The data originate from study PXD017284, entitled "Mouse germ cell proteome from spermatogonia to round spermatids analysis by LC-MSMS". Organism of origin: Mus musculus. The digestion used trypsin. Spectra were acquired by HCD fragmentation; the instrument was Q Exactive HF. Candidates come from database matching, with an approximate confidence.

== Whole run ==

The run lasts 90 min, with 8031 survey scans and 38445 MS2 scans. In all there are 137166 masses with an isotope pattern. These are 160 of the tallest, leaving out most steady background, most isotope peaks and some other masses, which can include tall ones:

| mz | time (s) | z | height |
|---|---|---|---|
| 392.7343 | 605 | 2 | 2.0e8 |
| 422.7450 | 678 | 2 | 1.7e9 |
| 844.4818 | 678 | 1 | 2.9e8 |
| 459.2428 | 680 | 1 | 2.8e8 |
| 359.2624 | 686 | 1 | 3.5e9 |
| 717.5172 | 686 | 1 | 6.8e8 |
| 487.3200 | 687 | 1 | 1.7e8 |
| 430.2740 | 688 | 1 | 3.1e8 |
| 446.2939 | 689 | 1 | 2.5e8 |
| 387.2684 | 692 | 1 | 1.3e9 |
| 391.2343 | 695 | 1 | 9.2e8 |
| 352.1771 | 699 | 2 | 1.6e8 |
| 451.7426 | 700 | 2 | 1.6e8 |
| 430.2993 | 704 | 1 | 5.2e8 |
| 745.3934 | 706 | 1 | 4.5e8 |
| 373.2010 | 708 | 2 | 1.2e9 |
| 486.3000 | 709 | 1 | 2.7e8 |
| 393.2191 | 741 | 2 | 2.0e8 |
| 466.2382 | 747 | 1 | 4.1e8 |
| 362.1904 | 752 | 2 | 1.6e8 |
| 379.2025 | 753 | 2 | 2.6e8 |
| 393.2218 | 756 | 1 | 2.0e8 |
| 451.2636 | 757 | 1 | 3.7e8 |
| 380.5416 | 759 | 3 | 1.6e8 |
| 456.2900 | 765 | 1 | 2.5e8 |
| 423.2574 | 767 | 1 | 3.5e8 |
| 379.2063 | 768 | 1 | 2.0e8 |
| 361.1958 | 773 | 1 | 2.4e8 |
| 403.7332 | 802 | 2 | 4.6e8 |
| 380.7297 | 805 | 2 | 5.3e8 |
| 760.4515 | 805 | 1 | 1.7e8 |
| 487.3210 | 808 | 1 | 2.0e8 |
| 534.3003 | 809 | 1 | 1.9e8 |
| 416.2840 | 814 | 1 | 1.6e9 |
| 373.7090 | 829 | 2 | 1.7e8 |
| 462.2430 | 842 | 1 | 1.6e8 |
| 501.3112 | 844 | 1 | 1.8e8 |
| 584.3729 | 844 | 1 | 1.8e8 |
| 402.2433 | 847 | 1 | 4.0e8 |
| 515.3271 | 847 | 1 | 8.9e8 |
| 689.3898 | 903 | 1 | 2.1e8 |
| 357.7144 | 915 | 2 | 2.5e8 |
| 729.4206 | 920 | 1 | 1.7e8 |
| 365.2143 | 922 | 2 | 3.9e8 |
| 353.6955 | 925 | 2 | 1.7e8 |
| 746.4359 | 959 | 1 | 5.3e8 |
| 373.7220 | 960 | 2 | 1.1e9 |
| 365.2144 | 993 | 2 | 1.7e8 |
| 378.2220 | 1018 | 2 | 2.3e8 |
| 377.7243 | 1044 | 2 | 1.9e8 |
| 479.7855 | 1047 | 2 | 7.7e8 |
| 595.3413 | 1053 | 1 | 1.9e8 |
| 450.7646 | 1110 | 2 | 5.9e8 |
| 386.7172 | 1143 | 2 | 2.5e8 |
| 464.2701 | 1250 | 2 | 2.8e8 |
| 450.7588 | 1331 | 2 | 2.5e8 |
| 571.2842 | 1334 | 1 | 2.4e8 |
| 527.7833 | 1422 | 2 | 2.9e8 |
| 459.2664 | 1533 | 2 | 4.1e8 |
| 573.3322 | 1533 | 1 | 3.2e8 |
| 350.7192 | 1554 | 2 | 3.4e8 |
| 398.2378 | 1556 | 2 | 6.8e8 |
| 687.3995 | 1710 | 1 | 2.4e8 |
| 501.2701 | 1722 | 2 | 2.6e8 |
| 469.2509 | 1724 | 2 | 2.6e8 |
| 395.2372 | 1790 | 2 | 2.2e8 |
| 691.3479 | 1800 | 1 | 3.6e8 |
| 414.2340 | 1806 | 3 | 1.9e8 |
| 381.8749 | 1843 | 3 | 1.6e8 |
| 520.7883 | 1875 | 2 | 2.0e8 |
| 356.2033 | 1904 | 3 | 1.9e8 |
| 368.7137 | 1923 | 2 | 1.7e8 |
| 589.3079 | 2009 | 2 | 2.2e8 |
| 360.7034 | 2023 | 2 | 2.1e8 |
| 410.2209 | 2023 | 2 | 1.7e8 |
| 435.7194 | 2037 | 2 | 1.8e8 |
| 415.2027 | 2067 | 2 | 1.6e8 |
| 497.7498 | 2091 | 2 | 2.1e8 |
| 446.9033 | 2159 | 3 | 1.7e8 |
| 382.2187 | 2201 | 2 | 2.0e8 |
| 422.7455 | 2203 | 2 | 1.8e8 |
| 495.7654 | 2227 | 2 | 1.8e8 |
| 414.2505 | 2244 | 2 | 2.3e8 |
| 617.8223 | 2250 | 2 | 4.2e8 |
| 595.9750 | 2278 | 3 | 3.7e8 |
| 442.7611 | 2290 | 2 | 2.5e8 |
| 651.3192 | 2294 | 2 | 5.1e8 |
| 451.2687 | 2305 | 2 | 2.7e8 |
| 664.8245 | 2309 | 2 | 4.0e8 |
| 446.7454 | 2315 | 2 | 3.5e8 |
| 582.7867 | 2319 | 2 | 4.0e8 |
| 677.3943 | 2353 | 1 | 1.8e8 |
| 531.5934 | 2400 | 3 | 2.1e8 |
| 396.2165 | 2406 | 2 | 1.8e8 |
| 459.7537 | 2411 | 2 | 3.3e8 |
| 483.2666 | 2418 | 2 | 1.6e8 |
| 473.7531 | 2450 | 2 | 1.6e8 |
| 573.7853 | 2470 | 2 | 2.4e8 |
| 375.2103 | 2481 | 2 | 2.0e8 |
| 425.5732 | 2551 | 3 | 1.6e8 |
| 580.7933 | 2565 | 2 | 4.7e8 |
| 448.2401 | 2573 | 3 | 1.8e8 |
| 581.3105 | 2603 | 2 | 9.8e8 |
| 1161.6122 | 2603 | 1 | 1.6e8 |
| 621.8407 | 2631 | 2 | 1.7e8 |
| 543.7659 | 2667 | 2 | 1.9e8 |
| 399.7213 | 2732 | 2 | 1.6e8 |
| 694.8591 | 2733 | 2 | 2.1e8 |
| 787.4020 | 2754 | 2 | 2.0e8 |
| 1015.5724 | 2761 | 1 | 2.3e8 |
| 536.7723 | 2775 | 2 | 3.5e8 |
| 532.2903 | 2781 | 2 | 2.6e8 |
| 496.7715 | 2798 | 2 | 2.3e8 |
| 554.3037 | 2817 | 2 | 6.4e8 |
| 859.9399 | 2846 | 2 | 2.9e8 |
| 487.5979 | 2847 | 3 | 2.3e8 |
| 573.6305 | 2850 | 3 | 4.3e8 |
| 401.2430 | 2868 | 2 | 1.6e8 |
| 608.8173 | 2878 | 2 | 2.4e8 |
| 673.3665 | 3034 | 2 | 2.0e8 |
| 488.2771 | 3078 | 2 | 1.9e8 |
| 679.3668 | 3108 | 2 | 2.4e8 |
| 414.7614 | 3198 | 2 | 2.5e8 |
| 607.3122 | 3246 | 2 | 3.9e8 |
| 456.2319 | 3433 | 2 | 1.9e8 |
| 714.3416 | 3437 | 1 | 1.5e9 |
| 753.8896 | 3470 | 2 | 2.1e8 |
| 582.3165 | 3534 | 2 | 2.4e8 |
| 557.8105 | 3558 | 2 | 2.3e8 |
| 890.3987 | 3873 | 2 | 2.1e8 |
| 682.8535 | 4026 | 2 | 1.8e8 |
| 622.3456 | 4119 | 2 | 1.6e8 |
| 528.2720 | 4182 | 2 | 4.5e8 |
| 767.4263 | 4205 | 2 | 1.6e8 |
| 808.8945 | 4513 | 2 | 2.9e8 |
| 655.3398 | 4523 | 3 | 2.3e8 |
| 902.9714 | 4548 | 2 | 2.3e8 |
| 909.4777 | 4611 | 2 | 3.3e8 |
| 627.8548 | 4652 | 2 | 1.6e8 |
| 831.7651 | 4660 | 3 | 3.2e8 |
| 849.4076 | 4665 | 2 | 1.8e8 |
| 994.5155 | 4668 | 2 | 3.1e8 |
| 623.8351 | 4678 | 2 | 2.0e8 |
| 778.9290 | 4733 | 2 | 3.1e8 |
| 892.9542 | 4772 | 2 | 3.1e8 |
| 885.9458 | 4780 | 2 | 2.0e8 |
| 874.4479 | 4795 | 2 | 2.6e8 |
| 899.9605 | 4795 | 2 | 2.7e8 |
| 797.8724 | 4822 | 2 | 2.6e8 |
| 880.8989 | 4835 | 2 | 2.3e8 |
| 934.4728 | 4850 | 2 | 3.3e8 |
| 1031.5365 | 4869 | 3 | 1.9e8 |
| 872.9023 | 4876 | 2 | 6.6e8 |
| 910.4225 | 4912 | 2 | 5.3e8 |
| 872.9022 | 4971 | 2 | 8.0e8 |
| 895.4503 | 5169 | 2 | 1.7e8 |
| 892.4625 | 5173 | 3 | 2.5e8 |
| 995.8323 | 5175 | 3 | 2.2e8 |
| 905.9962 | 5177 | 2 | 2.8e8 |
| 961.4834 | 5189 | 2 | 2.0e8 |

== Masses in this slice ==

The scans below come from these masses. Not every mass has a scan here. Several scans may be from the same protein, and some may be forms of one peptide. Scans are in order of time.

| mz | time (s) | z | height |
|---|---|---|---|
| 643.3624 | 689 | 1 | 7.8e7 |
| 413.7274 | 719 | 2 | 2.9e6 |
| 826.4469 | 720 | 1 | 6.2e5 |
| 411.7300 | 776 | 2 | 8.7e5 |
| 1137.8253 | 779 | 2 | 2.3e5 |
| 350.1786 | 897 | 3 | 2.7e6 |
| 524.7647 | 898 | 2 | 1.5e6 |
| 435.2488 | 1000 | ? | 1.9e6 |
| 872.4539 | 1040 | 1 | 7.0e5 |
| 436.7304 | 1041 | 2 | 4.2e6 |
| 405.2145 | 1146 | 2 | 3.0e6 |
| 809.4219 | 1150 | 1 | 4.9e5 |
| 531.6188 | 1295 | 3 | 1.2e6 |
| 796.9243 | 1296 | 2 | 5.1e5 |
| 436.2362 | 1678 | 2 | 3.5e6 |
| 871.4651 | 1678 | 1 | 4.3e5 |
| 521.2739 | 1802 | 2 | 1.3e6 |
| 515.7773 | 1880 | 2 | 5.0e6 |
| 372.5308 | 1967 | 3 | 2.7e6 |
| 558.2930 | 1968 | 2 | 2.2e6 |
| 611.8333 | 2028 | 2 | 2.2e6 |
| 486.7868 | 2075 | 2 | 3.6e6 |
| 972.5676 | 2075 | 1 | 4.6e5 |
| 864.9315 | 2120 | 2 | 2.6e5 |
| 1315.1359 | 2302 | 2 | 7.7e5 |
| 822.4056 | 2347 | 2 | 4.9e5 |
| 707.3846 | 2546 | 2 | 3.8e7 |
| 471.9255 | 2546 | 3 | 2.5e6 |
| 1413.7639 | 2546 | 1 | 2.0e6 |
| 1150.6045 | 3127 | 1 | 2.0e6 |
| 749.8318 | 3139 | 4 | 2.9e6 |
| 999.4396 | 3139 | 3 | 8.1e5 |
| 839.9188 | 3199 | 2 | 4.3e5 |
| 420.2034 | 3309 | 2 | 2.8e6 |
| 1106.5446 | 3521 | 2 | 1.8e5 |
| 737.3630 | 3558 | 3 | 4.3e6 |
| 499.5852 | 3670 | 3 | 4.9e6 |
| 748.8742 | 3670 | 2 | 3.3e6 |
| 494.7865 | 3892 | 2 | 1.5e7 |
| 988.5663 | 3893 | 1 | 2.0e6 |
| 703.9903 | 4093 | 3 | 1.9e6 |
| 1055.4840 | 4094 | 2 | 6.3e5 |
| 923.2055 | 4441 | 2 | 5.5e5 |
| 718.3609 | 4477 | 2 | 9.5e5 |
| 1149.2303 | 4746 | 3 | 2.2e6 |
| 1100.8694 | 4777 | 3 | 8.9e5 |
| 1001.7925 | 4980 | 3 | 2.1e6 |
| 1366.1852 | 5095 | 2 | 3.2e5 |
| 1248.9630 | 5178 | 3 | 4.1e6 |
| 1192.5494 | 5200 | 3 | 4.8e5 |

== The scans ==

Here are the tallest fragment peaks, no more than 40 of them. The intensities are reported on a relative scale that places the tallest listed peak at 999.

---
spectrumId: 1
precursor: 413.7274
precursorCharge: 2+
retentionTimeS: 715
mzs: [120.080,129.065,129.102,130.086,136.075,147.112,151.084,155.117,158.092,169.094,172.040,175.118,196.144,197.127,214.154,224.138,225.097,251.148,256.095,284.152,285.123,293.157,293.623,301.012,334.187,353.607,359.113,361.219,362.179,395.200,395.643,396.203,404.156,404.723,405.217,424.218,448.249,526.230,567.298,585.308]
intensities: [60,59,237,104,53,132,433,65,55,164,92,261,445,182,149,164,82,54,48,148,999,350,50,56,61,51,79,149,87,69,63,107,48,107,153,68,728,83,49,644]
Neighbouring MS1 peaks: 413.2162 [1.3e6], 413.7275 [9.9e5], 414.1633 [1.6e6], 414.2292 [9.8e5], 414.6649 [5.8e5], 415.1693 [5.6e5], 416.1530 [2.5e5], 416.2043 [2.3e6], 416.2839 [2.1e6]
Explained peaks:
158.092: y1-17
175.118: y1
214.154: a2
224.138: b2-18
225.097: internal HS
251.148: internal LH
284.152: y5-18^2+
293.157: y5^2+
361.219: y3
362.179: b3-17
404.723: p-18^2+
405.217: p-17^2+
448.249: y4
567.298: y5-18
585.308: y5
Best candidate: QLHSSVR, 99%
Protein: ARF GTPase-activating protein GIT2 (Git2, Q9JLQ2) (or a close relative)

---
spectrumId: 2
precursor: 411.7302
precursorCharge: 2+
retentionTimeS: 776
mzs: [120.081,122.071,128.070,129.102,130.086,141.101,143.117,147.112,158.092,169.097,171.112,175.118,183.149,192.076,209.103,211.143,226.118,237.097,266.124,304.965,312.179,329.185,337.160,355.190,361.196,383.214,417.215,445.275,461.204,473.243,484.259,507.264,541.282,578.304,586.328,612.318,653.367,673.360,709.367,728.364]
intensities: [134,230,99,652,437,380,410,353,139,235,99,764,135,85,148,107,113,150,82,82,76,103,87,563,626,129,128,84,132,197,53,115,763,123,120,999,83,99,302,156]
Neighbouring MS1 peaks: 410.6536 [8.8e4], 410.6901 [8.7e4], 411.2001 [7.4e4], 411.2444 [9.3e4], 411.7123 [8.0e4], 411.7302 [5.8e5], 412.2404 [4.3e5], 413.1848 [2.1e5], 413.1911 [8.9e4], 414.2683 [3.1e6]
Explained peaks:
141.101: internal PA-28
158.092: y1-17
169.097: internal PA
175.118: y1
183.149: a2
209.103: internal AH
211.143: b2
226.118: internal PAG
312.179: y2
355.190: y7^2+
383.214: y3
484.259: y4
541.282: y5
612.318: y6
709.367: y7
Best candidate: LPAGTAHR, 99%
Protein: Ribosomal RNA processing protein 1 homolog A (Rrp1, P56183)

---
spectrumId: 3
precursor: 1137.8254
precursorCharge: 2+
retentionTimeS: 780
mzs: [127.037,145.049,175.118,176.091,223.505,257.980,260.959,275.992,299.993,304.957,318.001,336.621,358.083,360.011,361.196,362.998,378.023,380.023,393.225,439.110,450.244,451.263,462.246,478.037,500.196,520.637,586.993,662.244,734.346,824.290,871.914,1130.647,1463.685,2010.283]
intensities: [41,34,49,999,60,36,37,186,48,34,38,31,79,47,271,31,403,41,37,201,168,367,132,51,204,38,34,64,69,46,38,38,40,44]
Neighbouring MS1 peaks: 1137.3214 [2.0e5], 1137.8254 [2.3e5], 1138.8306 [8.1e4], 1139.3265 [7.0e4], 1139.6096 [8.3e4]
Explained peaks: no ion series assigned
Best candidate: no reliable match

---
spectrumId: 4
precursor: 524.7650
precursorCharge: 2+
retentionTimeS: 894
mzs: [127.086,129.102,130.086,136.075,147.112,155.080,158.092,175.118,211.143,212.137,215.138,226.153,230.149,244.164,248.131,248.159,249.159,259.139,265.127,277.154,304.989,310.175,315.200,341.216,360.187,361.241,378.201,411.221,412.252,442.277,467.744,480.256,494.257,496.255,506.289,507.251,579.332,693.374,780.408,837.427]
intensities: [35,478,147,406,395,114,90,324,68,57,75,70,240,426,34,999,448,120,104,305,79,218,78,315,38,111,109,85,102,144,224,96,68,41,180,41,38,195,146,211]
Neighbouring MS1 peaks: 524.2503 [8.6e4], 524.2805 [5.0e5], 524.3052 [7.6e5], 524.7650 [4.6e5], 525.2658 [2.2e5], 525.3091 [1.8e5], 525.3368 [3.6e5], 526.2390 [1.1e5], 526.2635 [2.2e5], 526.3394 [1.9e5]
Explained peaks:
158.092: y1-17
175.118: y1
442.277: y4
467.744: y10^2+
496.255: y11^2+
579.332: y5
693.374: y7
780.408: y8
837.427: y9
Best candidate: GGPGSGGHGPLR, 99%
Protein: Zinc finger protein 687 (Znf687, Q9D2D7)

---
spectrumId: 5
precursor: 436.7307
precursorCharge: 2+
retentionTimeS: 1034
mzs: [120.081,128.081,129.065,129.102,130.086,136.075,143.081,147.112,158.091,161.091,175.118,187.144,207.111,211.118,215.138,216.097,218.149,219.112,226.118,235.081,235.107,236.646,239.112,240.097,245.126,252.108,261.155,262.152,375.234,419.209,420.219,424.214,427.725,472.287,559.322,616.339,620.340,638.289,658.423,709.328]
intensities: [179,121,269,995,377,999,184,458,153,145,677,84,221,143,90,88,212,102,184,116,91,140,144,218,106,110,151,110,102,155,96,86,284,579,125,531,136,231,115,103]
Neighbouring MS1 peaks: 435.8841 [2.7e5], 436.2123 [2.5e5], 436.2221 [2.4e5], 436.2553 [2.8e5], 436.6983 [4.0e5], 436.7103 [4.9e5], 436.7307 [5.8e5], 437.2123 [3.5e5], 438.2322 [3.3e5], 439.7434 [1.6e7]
Explained peaks:
158.091: y1-17
175.118: y1
236.646: y4^2+
239.112: b2-18
240.097: b2-17
245.126: y2-17
262.152: y2
375.234: y3
427.725: p-18^2+
472.287: y4
559.322: y5
616.339: y6
Best candidate: QQGSPLSR, 99%
Protein: ARF GTPase-activating protein GIT2 (Git2, Q9JLQ2)

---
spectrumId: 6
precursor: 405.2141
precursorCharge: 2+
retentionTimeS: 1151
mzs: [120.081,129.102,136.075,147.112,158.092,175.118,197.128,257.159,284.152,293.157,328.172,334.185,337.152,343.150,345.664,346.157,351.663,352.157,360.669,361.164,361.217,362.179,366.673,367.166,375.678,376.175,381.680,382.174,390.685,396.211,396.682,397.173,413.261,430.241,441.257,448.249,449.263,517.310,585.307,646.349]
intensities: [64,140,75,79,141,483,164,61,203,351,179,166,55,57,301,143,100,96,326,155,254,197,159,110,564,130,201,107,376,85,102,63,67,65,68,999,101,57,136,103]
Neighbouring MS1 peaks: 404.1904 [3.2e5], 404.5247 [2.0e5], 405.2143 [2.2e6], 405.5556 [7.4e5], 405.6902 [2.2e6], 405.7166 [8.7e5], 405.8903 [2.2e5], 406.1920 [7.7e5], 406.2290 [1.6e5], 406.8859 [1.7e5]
Relative to scan 1, the neutral mass is about 17.03 Da lighter. The peaks in common include scan 1's y1, y3, y4, y5 and y5^2+.
Explained peaks:
158.092: y1-17
175.118: y1
197.128: a2
257.159: y2-17
284.152: y5-18^2+
293.157: y5^2+
334.185: a3
361.217: y3
362.179: b3
396.211: p-18^2+
430.241: y4-18
448.249: y4
585.307: y5
Best candidate: [Gln->pyro-Glu]-QLHSSVR, 98%
Protein: ARF GTPase-activating protein GIT2 (Git2, Q9JLQ2) (or a close relative)

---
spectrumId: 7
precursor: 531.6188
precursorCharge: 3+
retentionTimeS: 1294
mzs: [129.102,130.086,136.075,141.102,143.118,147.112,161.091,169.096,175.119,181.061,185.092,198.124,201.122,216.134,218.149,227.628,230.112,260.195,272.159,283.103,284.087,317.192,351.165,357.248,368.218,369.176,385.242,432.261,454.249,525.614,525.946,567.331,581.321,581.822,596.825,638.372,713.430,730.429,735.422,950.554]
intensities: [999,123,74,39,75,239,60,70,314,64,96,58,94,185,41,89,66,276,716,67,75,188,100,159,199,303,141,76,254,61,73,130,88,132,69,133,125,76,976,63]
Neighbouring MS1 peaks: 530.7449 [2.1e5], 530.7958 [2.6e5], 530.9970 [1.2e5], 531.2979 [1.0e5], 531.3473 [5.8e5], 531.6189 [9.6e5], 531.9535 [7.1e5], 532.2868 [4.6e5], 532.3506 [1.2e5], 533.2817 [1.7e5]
Explained peaks:
141.102: internal PA-28
169.096: internal PA
175.119: y1
198.124: internal SK-18
216.134: internal SK
227.628: y4^2+
230.112: internal QT
283.103: b3-18
284.087: b3-17
317.192: y3
368.218: y7^2+
432.261: y8^2+
454.249: y4
525.614: p-18^3+
525.946: p-17^3+
567.331: y5
581.321: y11-18^2+
581.822: y11-17^2+
638.372: y6
735.422: y7
950.554: y9
Best candidate: QN[Deamidated]GIQTSKPALHAAR, 90%
Protein: Syntaxin-5 (Stx5, Q8K1E0)

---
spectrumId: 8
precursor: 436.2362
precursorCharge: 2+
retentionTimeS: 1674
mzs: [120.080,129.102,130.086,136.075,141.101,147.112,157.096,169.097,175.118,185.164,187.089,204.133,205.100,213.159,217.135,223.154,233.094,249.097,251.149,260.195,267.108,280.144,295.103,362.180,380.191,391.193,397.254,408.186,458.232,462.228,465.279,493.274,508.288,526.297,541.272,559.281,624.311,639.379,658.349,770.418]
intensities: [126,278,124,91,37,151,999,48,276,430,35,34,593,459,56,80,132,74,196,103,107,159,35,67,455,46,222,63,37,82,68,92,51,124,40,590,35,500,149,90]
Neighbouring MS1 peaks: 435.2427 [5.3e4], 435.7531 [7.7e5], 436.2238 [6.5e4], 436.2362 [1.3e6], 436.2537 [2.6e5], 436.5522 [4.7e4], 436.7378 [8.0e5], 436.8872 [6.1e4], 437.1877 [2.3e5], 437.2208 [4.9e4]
Explained peaks:
129.102: y1-18
130.086: y1-17
147.112: y1
205.100: a2
233.094: b2
260.195: y2
362.180: internal LEH-18
380.191: internal LEH
397.254: y3
493.274: internal LEHL
508.288: y4-18
526.297: y4
639.379: y5
770.418: y6
Best candidate: TMLEHLK, 99%
Protein: Zinc finger protein 687 (Znf687, Q9D2D7)
Apparently also in the isolation window: VLVPATDR (2+, m/z 435.75): y1 175.118, b2 213.159, y3 391.193, y4 462.228, y5 559.281, y6 658.349

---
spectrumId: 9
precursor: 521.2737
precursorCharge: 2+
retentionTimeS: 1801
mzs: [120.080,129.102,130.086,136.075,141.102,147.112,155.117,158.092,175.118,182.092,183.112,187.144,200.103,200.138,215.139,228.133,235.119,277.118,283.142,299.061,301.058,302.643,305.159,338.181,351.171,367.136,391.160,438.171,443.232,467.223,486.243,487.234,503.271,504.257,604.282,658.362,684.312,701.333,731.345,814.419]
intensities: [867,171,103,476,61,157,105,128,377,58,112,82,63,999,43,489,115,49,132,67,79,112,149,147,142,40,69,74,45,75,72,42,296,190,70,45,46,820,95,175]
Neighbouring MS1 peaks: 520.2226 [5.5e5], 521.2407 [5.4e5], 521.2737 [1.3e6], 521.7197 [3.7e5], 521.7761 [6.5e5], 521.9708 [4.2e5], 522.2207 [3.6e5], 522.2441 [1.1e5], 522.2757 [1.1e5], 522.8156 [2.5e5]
Explained peaks:
136.075: immonium Y
158.092: y1-17
175.118: y1
200.138: a2
228.133: b2
235.119: internal PH
302.643: y4^2+
338.181: y2
351.171: y5^2+
467.223: y3
604.282: y4
684.312: y5-17
701.333: y5
814.419: y6
Best candidate: NIIPHEYR, 99%
Protein: Exonuclease 3'-5' domain-containing protein 2 (Exd2, Q8VEG4)

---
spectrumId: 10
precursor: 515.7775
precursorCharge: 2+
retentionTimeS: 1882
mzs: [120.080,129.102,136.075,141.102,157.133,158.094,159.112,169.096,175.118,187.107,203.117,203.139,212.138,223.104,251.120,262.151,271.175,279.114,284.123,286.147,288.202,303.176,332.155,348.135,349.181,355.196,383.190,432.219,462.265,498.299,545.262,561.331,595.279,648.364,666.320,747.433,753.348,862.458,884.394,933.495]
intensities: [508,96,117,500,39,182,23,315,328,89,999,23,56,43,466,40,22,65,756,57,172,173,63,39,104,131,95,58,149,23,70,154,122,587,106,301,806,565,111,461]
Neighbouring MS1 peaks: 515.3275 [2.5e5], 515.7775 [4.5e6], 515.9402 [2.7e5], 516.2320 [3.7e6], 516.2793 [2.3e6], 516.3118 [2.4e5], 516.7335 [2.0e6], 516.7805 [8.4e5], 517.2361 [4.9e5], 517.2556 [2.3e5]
Explained peaks:
141.102: a2
159.112: internal VS-28
169.096: b2
175.118: y1
187.107: internal VS
262.151: y2
284.123: b3
332.155: y3-17
349.181: y3
355.196: a4
383.190: b4
462.265: y4
561.331: y5
648.364: y6
747.433: y7
862.458: y8
933.495: y9
Best candidate: PADVSVISSR, 99%
Protein: Small ribosomal subunit protein uS2 (Rpsa, P14206)

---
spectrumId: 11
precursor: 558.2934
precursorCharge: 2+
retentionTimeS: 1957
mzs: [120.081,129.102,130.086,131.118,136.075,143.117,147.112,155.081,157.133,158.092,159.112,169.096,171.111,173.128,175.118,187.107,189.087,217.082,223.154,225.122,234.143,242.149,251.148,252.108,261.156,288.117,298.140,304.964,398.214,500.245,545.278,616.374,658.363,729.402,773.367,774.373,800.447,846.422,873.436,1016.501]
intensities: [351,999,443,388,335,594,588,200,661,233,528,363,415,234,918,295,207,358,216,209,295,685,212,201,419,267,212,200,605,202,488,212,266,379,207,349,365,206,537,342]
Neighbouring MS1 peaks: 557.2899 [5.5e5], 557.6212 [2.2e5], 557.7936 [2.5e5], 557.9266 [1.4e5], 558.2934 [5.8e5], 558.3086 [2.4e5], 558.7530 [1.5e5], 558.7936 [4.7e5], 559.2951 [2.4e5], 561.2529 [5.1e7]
Explained peaks:
120.081: immonium F
129.102: y1-18
130.086: y1-17
147.112: y1
159.112: a2
169.096: b2-18
187.107: b2
261.156: y2
288.117: internal SEA
298.140: b3-18
398.214: y3
500.245: y9-17^2+
545.278: y4
658.363: y5
729.402: y6
800.447: y7
1016.501: y9
Best candidate: VSEAALFHNK, 99%
Protein: DNA topoisomerase 2-binding protein 1 (Topbp1, Q6ZQF0)

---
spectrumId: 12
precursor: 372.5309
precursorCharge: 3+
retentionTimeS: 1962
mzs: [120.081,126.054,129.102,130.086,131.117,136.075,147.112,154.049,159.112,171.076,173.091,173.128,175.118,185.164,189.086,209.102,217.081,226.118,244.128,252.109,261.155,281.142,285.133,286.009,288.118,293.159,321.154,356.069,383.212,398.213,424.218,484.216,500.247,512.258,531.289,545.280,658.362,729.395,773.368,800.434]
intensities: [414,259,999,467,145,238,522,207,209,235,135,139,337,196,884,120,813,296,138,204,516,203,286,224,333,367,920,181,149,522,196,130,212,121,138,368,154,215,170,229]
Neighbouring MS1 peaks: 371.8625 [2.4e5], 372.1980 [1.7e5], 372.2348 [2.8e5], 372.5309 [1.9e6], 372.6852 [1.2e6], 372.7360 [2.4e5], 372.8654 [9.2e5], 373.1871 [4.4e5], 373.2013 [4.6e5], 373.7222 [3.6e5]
The same neutral mass as scan 11, in a different charge state and at about the same time. The peaks in common include scan 11's y1, y2, y3, y4, y5, y6 and y7.
Explained peaks:
120.081: immonium F
129.102: y1-18
130.086: y1-17
147.112: y1
159.112: a2
244.128: y2-17
261.155: y2
288.118: internal SEA
398.213: y3
500.247: y9-17^2+
512.258: internal LFHN
545.280: y4
658.362: y5
729.395: y6
800.434: y7
Best candidate: VSEAALFHNK, 99%
Protein: DNA topoisomerase 2-binding protein 1 (Topbp1, Q6ZQF0)

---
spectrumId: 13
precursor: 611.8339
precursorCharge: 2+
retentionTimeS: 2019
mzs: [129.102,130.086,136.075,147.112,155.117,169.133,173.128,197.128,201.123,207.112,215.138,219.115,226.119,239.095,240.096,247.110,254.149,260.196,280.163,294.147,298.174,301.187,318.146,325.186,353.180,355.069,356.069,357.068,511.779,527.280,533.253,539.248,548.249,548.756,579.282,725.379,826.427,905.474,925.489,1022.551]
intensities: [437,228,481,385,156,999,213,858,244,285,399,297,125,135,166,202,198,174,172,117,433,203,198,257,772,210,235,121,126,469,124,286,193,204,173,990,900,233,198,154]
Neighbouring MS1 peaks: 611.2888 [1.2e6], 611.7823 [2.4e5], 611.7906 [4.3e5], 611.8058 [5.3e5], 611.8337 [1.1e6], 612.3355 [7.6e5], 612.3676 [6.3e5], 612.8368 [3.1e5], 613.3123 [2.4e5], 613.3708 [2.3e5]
Explained peaks:
129.102: y1-18
130.086: y1-17
147.112: y1
173.128: a2
201.123: b2
280.163: b3-18
298.174: b3
301.187: y3
511.779: y10^2+
527.280: y5
725.379: y7
826.427: y8
925.489: y9
1022.551: y10
Best candidate: LSPVTPTPEGPK, 99%
Protein: Zinc finger protein 687 (Znf687, Q9D2D7)

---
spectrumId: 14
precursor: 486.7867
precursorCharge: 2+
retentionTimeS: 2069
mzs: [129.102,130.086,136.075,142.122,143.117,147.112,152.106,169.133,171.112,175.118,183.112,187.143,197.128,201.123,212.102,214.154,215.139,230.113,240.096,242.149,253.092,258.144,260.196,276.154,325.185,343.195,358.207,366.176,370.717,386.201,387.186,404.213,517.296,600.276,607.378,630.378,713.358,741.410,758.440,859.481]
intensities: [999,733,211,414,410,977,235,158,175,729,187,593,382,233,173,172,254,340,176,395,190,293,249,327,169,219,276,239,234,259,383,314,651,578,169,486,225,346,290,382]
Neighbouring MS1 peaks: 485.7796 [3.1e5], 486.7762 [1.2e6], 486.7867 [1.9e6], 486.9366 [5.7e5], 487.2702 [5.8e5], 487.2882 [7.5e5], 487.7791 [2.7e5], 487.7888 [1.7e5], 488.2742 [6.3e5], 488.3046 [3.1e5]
Explained peaks:
129.102: y1-18
130.086: y1-17
147.112: y1
187.143: a2
197.128: b2-18
212.102: internal TQ-18
214.154: internal QI-28
215.139: b2
230.113: internal TQ
242.149: internal QI
258.144: y2-18
276.154: y2
325.185: b3-18
343.195: b3
370.717: y6-18^2+
386.201: y3-18
387.186: y3-17
404.213: y3
517.296: y4
630.378: y5
741.410: y6-17
758.440: y6
859.481: y7
Best candidate: LTQILQEK, 99%
Protein: Protein BTG3 (Btg3, P50615)

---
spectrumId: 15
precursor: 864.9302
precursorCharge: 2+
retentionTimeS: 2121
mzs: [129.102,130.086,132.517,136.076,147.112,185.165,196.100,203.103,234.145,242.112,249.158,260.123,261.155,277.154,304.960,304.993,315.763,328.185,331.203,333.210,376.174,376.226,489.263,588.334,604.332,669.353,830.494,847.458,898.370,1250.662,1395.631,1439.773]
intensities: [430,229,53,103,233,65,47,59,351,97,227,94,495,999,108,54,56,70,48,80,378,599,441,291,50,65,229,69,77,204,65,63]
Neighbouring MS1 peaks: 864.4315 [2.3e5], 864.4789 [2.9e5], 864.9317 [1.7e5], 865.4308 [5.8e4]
Explained peaks:
129.102: y1-18
130.086: y1-17
147.112: y1
203.103: b2
234.145: y2
242.112: b3-18
260.123: b3
333.210: y3
669.353: y13^2+
830.494: y8
898.370: b9
1250.662: y12
1395.631: b14
Best candidate: TTGMSPEGHPTSLVVSK at M+1, 99%
Protein: Protein FAM234B (Fam234b, Q8BYI8)

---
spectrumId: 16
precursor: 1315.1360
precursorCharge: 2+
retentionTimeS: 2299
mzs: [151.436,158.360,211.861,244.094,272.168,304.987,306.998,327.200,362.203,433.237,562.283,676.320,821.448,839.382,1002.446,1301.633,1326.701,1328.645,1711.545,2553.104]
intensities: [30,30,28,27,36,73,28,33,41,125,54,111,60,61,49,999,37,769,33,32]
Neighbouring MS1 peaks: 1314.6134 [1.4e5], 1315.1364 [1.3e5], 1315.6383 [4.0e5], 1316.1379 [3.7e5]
Explained peaks: no ion series assigned
Best candidate: no reliable match

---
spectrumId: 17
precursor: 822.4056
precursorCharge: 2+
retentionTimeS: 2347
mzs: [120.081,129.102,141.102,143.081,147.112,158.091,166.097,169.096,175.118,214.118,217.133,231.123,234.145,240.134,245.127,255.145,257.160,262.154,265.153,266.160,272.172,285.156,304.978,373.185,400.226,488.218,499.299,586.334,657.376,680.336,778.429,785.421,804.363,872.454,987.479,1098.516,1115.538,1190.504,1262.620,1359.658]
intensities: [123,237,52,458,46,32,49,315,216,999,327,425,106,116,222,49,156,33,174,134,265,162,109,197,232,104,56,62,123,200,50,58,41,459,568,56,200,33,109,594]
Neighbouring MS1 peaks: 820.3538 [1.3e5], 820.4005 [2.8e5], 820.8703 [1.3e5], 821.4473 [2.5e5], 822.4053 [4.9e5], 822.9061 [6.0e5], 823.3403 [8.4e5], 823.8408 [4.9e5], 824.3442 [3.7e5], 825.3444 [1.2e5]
Explained peaks:
120.081: immonium F
141.102: internal AP-28
143.081: b2
158.091: y1-17
169.096: internal AP
175.118: y1
214.118: b3
217.133: internal PF-28
240.134: internal AAP
245.127: internal PF
255.145: y2-17
257.160: a4
272.172: y2
285.156: b4
373.185: internal PFQ
400.226: y4
499.299: y5
586.334: y6
657.376: y7
680.336: y13^2+
785.421: y8
872.454: y9
987.479: y10
1098.516: y11-17
1115.538: y11
1262.620: y12
1359.658: y13
Best candidate: AAAAPFQN[Deamidated]SQASVGAPR, 99%
Protein: E1A binding protein p400 (Ep400, F6R9G0)

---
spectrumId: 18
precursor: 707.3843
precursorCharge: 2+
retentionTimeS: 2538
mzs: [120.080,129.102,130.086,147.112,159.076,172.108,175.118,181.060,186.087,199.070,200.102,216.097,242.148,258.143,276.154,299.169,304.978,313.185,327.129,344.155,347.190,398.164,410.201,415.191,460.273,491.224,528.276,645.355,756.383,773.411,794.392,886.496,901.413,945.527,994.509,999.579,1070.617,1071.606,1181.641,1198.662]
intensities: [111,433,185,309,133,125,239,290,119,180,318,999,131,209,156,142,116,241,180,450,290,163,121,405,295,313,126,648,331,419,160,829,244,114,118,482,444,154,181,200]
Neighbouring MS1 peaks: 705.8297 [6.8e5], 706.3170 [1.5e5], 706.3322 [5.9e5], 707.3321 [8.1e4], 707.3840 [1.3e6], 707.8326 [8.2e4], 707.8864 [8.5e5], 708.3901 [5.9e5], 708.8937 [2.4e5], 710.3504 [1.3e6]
Explained peaks:
129.102: y1-18
130.086: y1-17
147.112: y1
172.108: internal QA-28
186.087: internal QG
199.070: b2-17
200.102: internal QA
216.097: b2
242.148: internal LQ
258.143: y2-18
276.154: y2
299.169: internal LQG
313.185: internal QAL
327.129: b3-17
344.155: b3
347.190: y3
398.164: b4-17
415.191: b4
460.273: y4
528.276: b5
645.355: y6
756.383: y7-17
773.411: y7
886.496: y8
999.579: y9
1070.617: y10
1181.641: y11-17
Best candidate: SQQALLQGQLAEK, 99%
Protein: General vesicular transport factor p115 (Uso1, Q9Z1Z0)

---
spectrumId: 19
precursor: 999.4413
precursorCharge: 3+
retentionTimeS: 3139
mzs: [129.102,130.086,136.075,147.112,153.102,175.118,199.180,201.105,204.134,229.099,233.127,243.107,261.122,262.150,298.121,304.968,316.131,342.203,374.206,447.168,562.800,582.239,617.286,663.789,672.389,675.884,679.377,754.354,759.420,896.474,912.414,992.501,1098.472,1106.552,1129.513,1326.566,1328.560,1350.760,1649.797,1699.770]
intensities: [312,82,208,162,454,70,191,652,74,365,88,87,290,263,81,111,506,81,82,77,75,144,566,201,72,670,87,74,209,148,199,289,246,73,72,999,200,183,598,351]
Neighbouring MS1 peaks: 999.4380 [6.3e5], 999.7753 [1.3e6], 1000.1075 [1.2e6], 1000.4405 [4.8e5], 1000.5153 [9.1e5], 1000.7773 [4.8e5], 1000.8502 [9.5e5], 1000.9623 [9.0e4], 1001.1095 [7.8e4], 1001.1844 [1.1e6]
Explained peaks:
136.075: immonium Y
175.118: y1
201.105: a2
229.099: b2
233.127: internal PY-28
261.122: internal PY
262.150: y2
298.121: b3-18
316.131: b3
374.206: internal PYL
447.168: b4
617.286: y5
663.789: y12^2+
754.354: y6
912.414: y8
1098.472: y10
1129.513: y21^2+
1326.566: y12
1699.770: y15
Best candidate: PMSMYETGSGQKPYLPMGEASHPEESR, 90%
Protein: ARF GTPase-activating protein GIT2 (Git2, Q9JLQ2)

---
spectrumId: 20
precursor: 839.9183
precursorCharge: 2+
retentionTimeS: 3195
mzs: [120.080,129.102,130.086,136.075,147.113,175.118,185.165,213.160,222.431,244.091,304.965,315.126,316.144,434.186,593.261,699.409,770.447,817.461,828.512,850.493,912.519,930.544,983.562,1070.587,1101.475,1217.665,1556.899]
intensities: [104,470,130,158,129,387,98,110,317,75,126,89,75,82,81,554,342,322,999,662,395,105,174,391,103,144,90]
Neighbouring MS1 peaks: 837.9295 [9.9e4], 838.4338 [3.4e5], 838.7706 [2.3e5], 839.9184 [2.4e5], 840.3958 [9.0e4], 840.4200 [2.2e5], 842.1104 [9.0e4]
Explained peaks:
120.080: immonium F
175.118: y1
244.091: b3-18
315.126: b4-18
699.409: y7
770.447: y8
912.519: y10
983.562: y11
1070.587: y12
1217.665: y13
Best candidate: SSSAEFSAAAAPGSALVR, 90%
Protein: Zinc finger FYVE domain-containing protein 26 (Zfyve26, Q5DU37)

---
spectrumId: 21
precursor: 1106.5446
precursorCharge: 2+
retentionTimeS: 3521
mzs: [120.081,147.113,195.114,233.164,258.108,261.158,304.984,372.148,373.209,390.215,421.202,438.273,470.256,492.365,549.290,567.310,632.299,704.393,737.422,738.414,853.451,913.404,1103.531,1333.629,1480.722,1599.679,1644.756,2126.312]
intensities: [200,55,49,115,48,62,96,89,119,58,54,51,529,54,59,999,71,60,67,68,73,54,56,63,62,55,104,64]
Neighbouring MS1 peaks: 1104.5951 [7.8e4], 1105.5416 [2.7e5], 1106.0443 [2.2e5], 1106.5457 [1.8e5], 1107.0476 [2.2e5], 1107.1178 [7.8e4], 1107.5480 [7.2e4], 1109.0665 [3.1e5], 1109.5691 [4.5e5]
Explained peaks:
120.081: immonium F
147.113: y1
233.164: a2
258.108: internal QE
261.158: b2
372.148: internal QEN
373.209: y3
421.202: internal PPPE
470.256: y4
549.290: y5-18
567.310: y5
632.299: b5
737.422: y7
1103.531: y10
Best candidate: FIQENVFSAANHN[Deamidated]GLPPPEK at M+2, 80% / FIQENVFSAAN[Deamidated]HNGLPPPEK at M+2, 10%
Protein: Uridine 5'-monophosphate synthase (Umps, P13439)

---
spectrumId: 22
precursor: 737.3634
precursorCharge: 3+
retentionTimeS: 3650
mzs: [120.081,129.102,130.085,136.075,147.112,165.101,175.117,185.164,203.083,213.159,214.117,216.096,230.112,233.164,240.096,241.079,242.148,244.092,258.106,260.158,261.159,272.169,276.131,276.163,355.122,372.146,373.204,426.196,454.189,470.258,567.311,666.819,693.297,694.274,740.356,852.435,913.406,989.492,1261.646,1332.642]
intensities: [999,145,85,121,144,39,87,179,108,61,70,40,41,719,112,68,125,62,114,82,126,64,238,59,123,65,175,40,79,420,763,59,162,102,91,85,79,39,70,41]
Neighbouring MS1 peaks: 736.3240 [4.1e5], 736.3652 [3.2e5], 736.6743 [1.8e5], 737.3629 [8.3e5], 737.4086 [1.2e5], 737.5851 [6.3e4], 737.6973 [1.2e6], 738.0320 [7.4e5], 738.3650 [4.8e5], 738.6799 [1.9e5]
Explained peaks:
120.081: immonium F
129.102: y1-18
130.085: y1-17
147.112: y1
214.117: internal NV
216.096: internal EN-28
230.112: internal SAA
233.164: a2
240.096: internal QE-18
242.148: internal IQ
244.092: internal EN
258.106: internal QE
261.159: b2
372.146: internal QEN
373.204: y3
470.258: y4
567.311: y5
666.819: y13^2+
740.356: y14^2+
852.435: y8
989.492: y9
1332.642: y13
Best candidate: FIQENVFSAANHN[Deamidated]GLPPPEK, 85%
Protein: Uridine 5'-monophosphate synthase (Umps, P13439)

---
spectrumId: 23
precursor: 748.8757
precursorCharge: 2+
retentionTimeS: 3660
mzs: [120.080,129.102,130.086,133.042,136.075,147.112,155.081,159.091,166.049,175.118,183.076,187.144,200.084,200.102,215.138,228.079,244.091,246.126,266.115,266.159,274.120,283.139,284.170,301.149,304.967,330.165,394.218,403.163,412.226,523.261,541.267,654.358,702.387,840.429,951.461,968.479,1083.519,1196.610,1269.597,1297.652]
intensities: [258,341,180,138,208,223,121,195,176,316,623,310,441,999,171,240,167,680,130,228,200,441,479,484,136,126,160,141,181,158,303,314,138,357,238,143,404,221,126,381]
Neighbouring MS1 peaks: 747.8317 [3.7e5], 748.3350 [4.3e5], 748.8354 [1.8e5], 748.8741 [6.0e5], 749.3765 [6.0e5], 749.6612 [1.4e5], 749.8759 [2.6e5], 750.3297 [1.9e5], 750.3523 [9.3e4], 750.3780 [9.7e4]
Explained peaks:
129.102: y1-18
130.086: y1-17
147.112: y1
159.091: immonium W
183.076: b2-17
187.144: internal TL-28
200.102: b2
215.138: internal TL
244.091: internal DQ
266.159: y2-18
283.139: b3-18
284.170: y2
301.149: b3
330.165: internal TLD
394.218: y3-18
412.226: y3
523.261: y4-18
541.267: y4
654.358: y5
840.429: y6
951.461: y7-17
968.479: y7
1083.519: y8
1196.610: y9
1297.652: y10
Best candidate: AQTLDQWLEQHK, 99%
Protein: NmrA-like family domain-containing protein 1 (Nmral1, Q8K2T1)

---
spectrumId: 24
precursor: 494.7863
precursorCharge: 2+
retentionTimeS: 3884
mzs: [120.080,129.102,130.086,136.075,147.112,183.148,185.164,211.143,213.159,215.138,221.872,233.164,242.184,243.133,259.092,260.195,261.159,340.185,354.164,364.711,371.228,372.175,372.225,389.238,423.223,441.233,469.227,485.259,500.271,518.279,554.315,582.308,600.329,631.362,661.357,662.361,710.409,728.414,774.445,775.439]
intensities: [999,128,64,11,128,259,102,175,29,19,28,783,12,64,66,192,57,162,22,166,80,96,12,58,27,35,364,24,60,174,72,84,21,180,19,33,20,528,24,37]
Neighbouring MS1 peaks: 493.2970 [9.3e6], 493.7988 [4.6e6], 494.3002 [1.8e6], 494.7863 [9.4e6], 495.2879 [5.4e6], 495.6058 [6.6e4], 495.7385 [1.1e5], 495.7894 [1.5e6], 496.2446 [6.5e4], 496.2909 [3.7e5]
Explained peaks:
120.080: immonium F
129.102: y1-18
130.086: y1-17
147.112: y1
183.148: internal IP-28
211.143: internal IP
215.138: internal LE-28
233.164: a2
242.184: y2-18
243.133: internal LE
259.092: internal EE
260.195: y2
261.159: b2
340.185: internal PLE
354.164: internal LEE-18
364.711: y6^2+
371.228: y3-18
372.175: internal LEE
389.238: y3
469.227: internal PLEE
485.259: internal LEEL
500.271: y4-18
518.279: y4
582.308: internal PLEEL
631.362: y5
710.409: y6-18
728.414: y6
Best candidate: FIPLEELK, 99%
Protein: Thymocyte nuclear protein 1 (Thyn1, Q91YJ3)

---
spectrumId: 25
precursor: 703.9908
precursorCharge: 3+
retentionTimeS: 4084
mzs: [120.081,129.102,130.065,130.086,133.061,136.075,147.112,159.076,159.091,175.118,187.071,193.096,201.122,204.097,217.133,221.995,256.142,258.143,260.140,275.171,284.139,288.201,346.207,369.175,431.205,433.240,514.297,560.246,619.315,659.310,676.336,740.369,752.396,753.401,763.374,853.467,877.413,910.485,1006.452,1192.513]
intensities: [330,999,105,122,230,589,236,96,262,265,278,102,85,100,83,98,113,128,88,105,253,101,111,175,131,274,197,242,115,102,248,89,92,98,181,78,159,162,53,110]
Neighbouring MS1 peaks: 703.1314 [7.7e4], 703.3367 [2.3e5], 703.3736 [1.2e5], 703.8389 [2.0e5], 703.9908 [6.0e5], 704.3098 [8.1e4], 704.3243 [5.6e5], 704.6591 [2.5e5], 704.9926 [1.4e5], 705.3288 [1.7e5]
Explained peaks:
120.081: immonium F
129.102: y1-18
130.086: y1-17
147.112: y1
159.091: immonium W
258.143: y2-17
260.140: b2
275.171: y2
346.207: y3
431.205: internal PWF
433.240: y4
560.246: internal PWFE
619.315: y5
659.310: y6-17
676.336: y6
763.374: y7
877.413: y8
1006.452: y9
1192.513: y11
Best candidate: MKPWFEVGEENSGWSAQK, 99%
Protein: General vesicular transport factor p115 (Uso1, Q9Z1Z0)

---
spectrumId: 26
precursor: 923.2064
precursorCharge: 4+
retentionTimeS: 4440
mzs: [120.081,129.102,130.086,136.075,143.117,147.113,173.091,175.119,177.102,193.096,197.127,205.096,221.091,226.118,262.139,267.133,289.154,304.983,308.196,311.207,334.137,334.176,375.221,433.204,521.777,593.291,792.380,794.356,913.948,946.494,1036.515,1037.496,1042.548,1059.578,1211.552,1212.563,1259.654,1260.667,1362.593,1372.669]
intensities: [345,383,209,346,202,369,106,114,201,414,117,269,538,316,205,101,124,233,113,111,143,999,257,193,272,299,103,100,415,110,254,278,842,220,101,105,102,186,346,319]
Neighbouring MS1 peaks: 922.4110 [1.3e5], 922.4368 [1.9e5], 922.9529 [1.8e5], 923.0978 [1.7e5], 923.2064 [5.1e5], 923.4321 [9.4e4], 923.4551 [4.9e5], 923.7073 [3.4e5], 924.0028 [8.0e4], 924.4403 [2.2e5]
Explained peaks:
129.102: y1-18
130.086: y1-17
136.075: immonium Y
147.113: y1
173.091: internal TA
193.096: a2
221.091: b2
226.118: internal QP
262.139: y2
334.176: b3
375.221: y3
521.777: y10^2+
1042.548: y10
1372.669: y13
Best candidate: GYILPEESYIHTNYQPAGIAVSDQPGNQTAVLDK at M+1, 60%
Protein: DNA topoisomerase 2-binding protein 1 (Topbp1, Q6ZQF0), if the peptide is right

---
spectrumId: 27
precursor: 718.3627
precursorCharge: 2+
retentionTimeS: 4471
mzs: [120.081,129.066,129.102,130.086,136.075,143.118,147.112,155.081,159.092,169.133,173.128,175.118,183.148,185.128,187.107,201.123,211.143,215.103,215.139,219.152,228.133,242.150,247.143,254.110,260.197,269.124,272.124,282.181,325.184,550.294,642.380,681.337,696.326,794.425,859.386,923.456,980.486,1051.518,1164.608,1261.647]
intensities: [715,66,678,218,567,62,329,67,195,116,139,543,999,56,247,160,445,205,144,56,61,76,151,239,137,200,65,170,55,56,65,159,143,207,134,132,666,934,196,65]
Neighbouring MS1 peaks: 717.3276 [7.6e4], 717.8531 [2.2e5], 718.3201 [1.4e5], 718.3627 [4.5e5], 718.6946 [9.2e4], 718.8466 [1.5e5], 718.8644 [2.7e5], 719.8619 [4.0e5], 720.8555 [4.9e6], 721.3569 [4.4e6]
Explained peaks:
120.081: immonium F
129.066: internal AG
175.118: y1
183.148: internal PI-28
185.128: internal IA
211.143: internal PI
242.150: internal IAG
247.143: internal FV
254.110: b3-18
272.124: b3
282.181: internal PIA
550.294: y4
681.337: y5
794.425: y6
923.456: y7
980.486: y8
1051.518: y9
1164.608: y10
1261.647: y11
Best candidate: SSPIAGELMFVER, 99%
Protein: Zinc finger FYVE domain-containing protein 26 (Zfyve26, Q5DU37)

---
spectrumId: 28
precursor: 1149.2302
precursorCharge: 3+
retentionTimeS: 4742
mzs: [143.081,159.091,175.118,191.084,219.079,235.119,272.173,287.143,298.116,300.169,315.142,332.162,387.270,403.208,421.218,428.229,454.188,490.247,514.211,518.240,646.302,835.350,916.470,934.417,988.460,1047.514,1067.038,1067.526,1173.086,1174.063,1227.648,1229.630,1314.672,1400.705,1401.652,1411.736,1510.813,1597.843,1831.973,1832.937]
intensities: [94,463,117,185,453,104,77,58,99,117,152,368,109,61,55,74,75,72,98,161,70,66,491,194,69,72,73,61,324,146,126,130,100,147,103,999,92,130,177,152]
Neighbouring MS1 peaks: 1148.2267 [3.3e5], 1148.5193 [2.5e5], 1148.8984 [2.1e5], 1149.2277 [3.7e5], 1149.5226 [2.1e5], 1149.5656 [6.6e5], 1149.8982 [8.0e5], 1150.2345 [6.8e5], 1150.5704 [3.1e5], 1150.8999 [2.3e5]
Explained peaks:
159.091: immonium W
175.118: y1
191.084: a2
219.079: b2
235.119: internal PH
272.173: internal LW-28
300.169: internal LW
315.142: internal WQ
332.162: b3
387.270: y3
421.218: internal PHSV
428.229: internal LWQ
490.247: a4
514.211: internal PDTAE
518.240: b4
646.302: b5
916.470: y8
988.460: b9
1067.038: y20^2+
1173.086: y22^2+
1227.648: y11
1229.630: y23^2+
1314.672: y12
1400.705: y27^2+
1411.736: y13
1510.813: y14
1597.843: y15
1831.973: y17
Best candidate: SMLWQGDGLLPDTAEPHSVPSPTLPSTEDVIR, 99%
Protein: ARF GTPase-activating protein GIT2 (Git2, Q9JLQ2)

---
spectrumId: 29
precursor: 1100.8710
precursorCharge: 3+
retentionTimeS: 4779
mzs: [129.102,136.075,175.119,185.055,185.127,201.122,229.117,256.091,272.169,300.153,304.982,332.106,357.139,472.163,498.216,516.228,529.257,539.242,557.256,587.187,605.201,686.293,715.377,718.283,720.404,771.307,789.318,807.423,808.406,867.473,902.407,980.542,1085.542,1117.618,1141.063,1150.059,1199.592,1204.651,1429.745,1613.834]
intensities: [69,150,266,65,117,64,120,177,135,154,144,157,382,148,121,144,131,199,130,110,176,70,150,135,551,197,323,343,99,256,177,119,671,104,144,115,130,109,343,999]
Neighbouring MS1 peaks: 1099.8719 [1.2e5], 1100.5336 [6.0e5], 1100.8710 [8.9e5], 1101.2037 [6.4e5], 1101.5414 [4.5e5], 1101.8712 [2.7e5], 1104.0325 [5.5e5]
Explained peaks:
136.075: immonium Y
175.119: y1
185.055: b2-18
185.127: internal LA
201.122: internal SL
229.117: internal DL
256.091: b3-18
300.153: internal DLA
332.106: internal SED
357.139: internal PGSD
472.163: b5-18
557.256: internal PGSDSL
587.187: b6-18
605.201: b6
715.377: y13^2+
718.283: b7
720.404: y6
771.307: b8-18
789.318: b8
807.423: y15^2+
867.473: y7
902.407: b9
980.542: y8
1085.542: y21^2+
1117.618: y9
1141.063: y22-18^2+
1150.059: y22^2+
1199.592: y23^2+
1204.651: y10
1429.745: y13
1613.834: y15
Best candidate: DSASEDLALVEPGSDSLPSPGASHLFPTYLAR at M+1, 90%
Protein: Zinc finger FYVE domain-containing protein 26 (Zfyve26, Q5DU37)

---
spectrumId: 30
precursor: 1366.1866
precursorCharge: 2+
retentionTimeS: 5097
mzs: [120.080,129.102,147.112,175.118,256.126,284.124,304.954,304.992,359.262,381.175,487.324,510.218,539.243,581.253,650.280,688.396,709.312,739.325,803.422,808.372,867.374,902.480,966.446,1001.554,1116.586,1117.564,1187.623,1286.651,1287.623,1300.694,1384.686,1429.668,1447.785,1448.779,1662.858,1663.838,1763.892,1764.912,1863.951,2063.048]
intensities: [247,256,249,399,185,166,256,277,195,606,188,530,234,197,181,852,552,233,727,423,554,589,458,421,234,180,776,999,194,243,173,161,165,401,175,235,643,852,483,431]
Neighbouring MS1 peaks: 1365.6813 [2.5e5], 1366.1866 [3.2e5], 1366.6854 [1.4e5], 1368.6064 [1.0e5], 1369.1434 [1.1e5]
Explained peaks:
120.080: immonium F
129.102: y1-18
147.112: y1
256.126: b3
284.124: internal PGE
359.262: y3
381.175: internal PPGE
487.324: y4
510.218: internal PPGEE
539.243: b6
581.253: internal PPGEEA
650.280: b7-18
688.396: y6
739.325: b8
803.422: y7
867.374: b9
902.480: y8
966.446: b10
1001.554: y9
1116.586: y10
1187.623: y11
1300.694: y12
1429.668: b14
1447.785: y13
1448.779: y13 iso1
1662.858: y15
1763.892: y16
Best candidate: TGPPGEEAQVTSQFIADVVDNSQVIK at M+2, 90% / TGPPGEEAQVTSQ[Deamidated]FIADVVDNSQVIK at M+1, 10%
Protein: Exosome complex component RRP43 (Exosc8, Q9D753)

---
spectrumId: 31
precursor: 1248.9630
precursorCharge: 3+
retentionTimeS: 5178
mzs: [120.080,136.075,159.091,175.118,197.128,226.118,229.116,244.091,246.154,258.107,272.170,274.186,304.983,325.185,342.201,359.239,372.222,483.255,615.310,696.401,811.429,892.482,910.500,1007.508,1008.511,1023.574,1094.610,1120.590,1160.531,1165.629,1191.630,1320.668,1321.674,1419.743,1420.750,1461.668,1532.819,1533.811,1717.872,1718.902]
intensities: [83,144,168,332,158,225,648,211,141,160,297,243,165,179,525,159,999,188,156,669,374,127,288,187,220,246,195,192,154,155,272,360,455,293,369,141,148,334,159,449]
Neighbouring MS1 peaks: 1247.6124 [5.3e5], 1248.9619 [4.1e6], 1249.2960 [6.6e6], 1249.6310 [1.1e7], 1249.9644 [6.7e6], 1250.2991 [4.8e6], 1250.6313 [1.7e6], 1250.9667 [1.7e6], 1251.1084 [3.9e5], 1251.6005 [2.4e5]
Explained peaks:
136.075: immonium Y
197.128: internal PV
226.118: internal QP
229.116: b2
258.107: internal QE
325.185: internal PVQ
342.201: b3
372.222: y3
483.255: y4-17
696.401: y6
811.429: y7
892.482: y8-18
910.500: y8
1023.574: y9
1094.610: y10
1165.629: y11
Best candidate: VELLPALTDNYMYLIIDEDTQEAAIVDPVQPQK, 90%
Protein: Hydroxyacylglutathione hydrolase, mitochondrial (Hagh, Q99KB8)

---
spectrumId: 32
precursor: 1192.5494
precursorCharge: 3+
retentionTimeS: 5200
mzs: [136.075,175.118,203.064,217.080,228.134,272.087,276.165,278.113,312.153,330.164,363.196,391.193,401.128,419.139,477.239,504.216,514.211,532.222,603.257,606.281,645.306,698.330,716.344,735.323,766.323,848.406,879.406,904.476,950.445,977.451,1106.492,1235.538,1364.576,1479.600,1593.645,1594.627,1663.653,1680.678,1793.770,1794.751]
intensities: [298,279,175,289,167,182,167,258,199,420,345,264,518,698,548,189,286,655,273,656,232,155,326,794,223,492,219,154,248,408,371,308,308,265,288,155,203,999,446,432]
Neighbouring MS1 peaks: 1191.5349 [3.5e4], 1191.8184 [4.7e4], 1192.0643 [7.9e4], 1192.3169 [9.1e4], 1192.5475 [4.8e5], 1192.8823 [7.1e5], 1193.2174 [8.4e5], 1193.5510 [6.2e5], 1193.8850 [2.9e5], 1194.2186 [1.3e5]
Explained peaks:
136.075: immonium Y
175.118: y1
203.064: b2
217.080: internal SE
228.134: internal NI
272.087: b3-18
276.165: y2
278.113: internal YN
312.153: internal SEI-18
330.164: internal SEI
363.196: y3
391.193: internal LYN
401.128: b4-18
419.139: b4
477.239: y4
514.211: b5-18
532.222: b5
606.281: y5
645.306: b6
698.330: b7-18
716.344: b7
735.323: y6
848.406: y7
879.406: b8
950.445: b9
977.451: y8
1106.492: y9
1235.538: y10
1364.576: y11
1479.600: y12
1593.645: y13
1663.653: y14-17
1680.678: y14
1793.770: y15
Best candidate: SDSEIIAYALDTLYNIISNDEEEELEENSTR, 99%
Protein: General vesicular transport factor p115 (Uso1, Q9Z1Z0)

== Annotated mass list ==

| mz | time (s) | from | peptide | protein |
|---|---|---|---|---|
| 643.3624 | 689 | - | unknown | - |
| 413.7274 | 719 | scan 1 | QLHSSVR | Git2 (or a close relative) |
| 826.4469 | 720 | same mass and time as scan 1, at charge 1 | QLHSSVR | Git2 (or a close relative) |
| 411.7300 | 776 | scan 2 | LPAGTAHR | Rrp1 |
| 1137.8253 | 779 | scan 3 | unknown | - |
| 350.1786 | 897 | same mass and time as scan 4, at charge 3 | GGPGSGGHGPLR | Znf687 |
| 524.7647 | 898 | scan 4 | GGPGSGGHGPLR | Znf687 |
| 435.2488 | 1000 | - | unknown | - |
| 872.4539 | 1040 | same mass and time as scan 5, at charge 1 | QQGSPLSR | Git2 |
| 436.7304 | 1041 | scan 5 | QQGSPLSR | Git2 |
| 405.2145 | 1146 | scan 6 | [Gln->pyro-Glu]-QLHSSVR | Git2 (or a close relative) |
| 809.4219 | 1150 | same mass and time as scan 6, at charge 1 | [Gln->pyro-Glu]-QLHSSVR | Git2 (or a close relative) |
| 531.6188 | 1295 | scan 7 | QN[Deamidated]GIQTSKPALHAAR | Stx5 |
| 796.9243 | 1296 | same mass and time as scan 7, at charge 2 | QN[Deamidated]GIQTSKPALHAAR | Stx5 |
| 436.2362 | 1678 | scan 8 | TMLEHLK | Znf687 |
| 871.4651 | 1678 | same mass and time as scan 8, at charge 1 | TMLEHLK | Znf687 |
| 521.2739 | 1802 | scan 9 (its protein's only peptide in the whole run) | NIIPHEYR | Exd2 (rests on one peptide) |
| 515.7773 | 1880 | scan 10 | PADVSVISSR | Rpsa |
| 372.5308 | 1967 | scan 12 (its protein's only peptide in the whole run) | VSEAALFHNK | Topbp1 (rests on one peptide) |
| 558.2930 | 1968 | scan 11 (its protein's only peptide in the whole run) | VSEAALFHNK | Topbp1 (rests on one peptide) |
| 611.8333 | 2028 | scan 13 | LSPVTPTPEGPK | Znf687 |
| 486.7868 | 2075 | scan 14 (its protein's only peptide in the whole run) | LTQILQEK | Btg3 (rests on one peptide) |
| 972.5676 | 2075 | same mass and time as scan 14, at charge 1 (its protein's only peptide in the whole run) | LTQILQEK | Btg3 (rests on one peptide) |
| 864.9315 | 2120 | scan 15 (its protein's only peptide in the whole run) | TTGMSPEGHPTSLVVSK at M+1 | Fam234b (rests on one peptide) |
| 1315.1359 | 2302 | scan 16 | unknown | - |
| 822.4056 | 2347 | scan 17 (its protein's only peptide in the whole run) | AAAAPFQN[Deamidated]SQASVGAPR | Ep400 (rests on one peptide) |
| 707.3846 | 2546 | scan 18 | SQQALLQGQLAEK | Uso1 |
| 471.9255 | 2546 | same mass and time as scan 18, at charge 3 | SQQALLQGQLAEK | Uso1 |
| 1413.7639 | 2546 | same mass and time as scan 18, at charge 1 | SQQALLQGQLAEK | Uso1 |
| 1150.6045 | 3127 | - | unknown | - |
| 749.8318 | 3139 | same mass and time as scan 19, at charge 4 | PMSMYETGSGQKPYLPMGEASHPEESR | Git2 |
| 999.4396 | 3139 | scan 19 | PMSMYETGSGQKPYLPMGEASHPEESR | Git2 |
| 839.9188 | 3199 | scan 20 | SSSAEFSAAAAPGSALVR | Zfyve26 |
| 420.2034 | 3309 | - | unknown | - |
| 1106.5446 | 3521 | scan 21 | FIQENVFSAANHN[Deamidated]GLPPPEK at M+2 (uncertain) | Umps |
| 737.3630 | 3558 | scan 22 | FIQENVFSAANHN[Deamidated]GLPPPEK | Umps |
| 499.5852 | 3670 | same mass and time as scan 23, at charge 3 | AQTLDQWLEQHK | Nmral1 |
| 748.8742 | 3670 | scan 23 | AQTLDQWLEQHK | Nmral1 |
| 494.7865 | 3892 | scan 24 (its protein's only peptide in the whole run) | FIPLEELK | Thyn1 (rests on one peptide) |
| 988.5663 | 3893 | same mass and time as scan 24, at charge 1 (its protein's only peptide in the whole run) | FIPLEELK | Thyn1 (rests on one peptide) |
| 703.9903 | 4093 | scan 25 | MKPWFEVGEENSGWSAQK | Uso1 |
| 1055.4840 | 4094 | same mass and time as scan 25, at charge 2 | MKPWFEVGEENSGWSAQK | Uso1 |
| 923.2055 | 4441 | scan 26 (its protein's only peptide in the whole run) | GYILPEESYIHTNYQPAGIAVSDQPGNQTAVLDK at M+1 (uncertain) | Topbp1, if the peptide is right (rests on one peptide) |
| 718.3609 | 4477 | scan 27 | SSPIAGELMFVER | Zfyve26 |
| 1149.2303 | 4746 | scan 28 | SMLWQGDGLLPDTAEPHSVPSPTLPSTEDVIR | Git2 |
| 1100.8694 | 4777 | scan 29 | DSASEDLALVEPGSDSLPSPGASHLFPTYLAR at M+1 | Zfyve26 |
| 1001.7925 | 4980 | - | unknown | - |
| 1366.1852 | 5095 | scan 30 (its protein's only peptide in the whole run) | TGPPGEEAQVTSQFIADVVDNSQVIK at M+2 | Exosc8 (rests on one peptide) |
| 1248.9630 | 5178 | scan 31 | VELLPALTDNYMYLIIDEDTQEAAIVDPVQPQK | Hagh |
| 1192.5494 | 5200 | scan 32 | SDSEIIAYALDTLYNIISNDEEEELEENSTR | Uso1 |

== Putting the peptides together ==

- Scans 1, 5, 6, 19 and 28: 4 peptides of ARF GTPase-activating protein GIT2 (Git2, Q9JLQ2). These scans cover residues 136-142, 356-363, 461-487 and 563-594 of its 708 residues. 1 of the peptides could also come from a close relative.
- Scans 4, 8 and 13: 3 peptides of Zinc finger protein 687 (Znf687, Q9D2D7). These scans cover residues 373-384, 872-878 and 1103-1114 of its 1237 residues.
- Scans 18, 25 and 32: 3 peptides of General vesicular transport factor p115 (Uso1, Q9Z1Z0). These scans cover residues 74-104, 259-276 and 744-756 of its 959 residues.
- Scans 20, 27 and 29: 3 peptides of Zinc finger FYVE domain-containing protein 26 (Zfyve26, Q5DU37). These scans cover residues 517-548, 851-863 and 1752-1769 of its 2529 residues.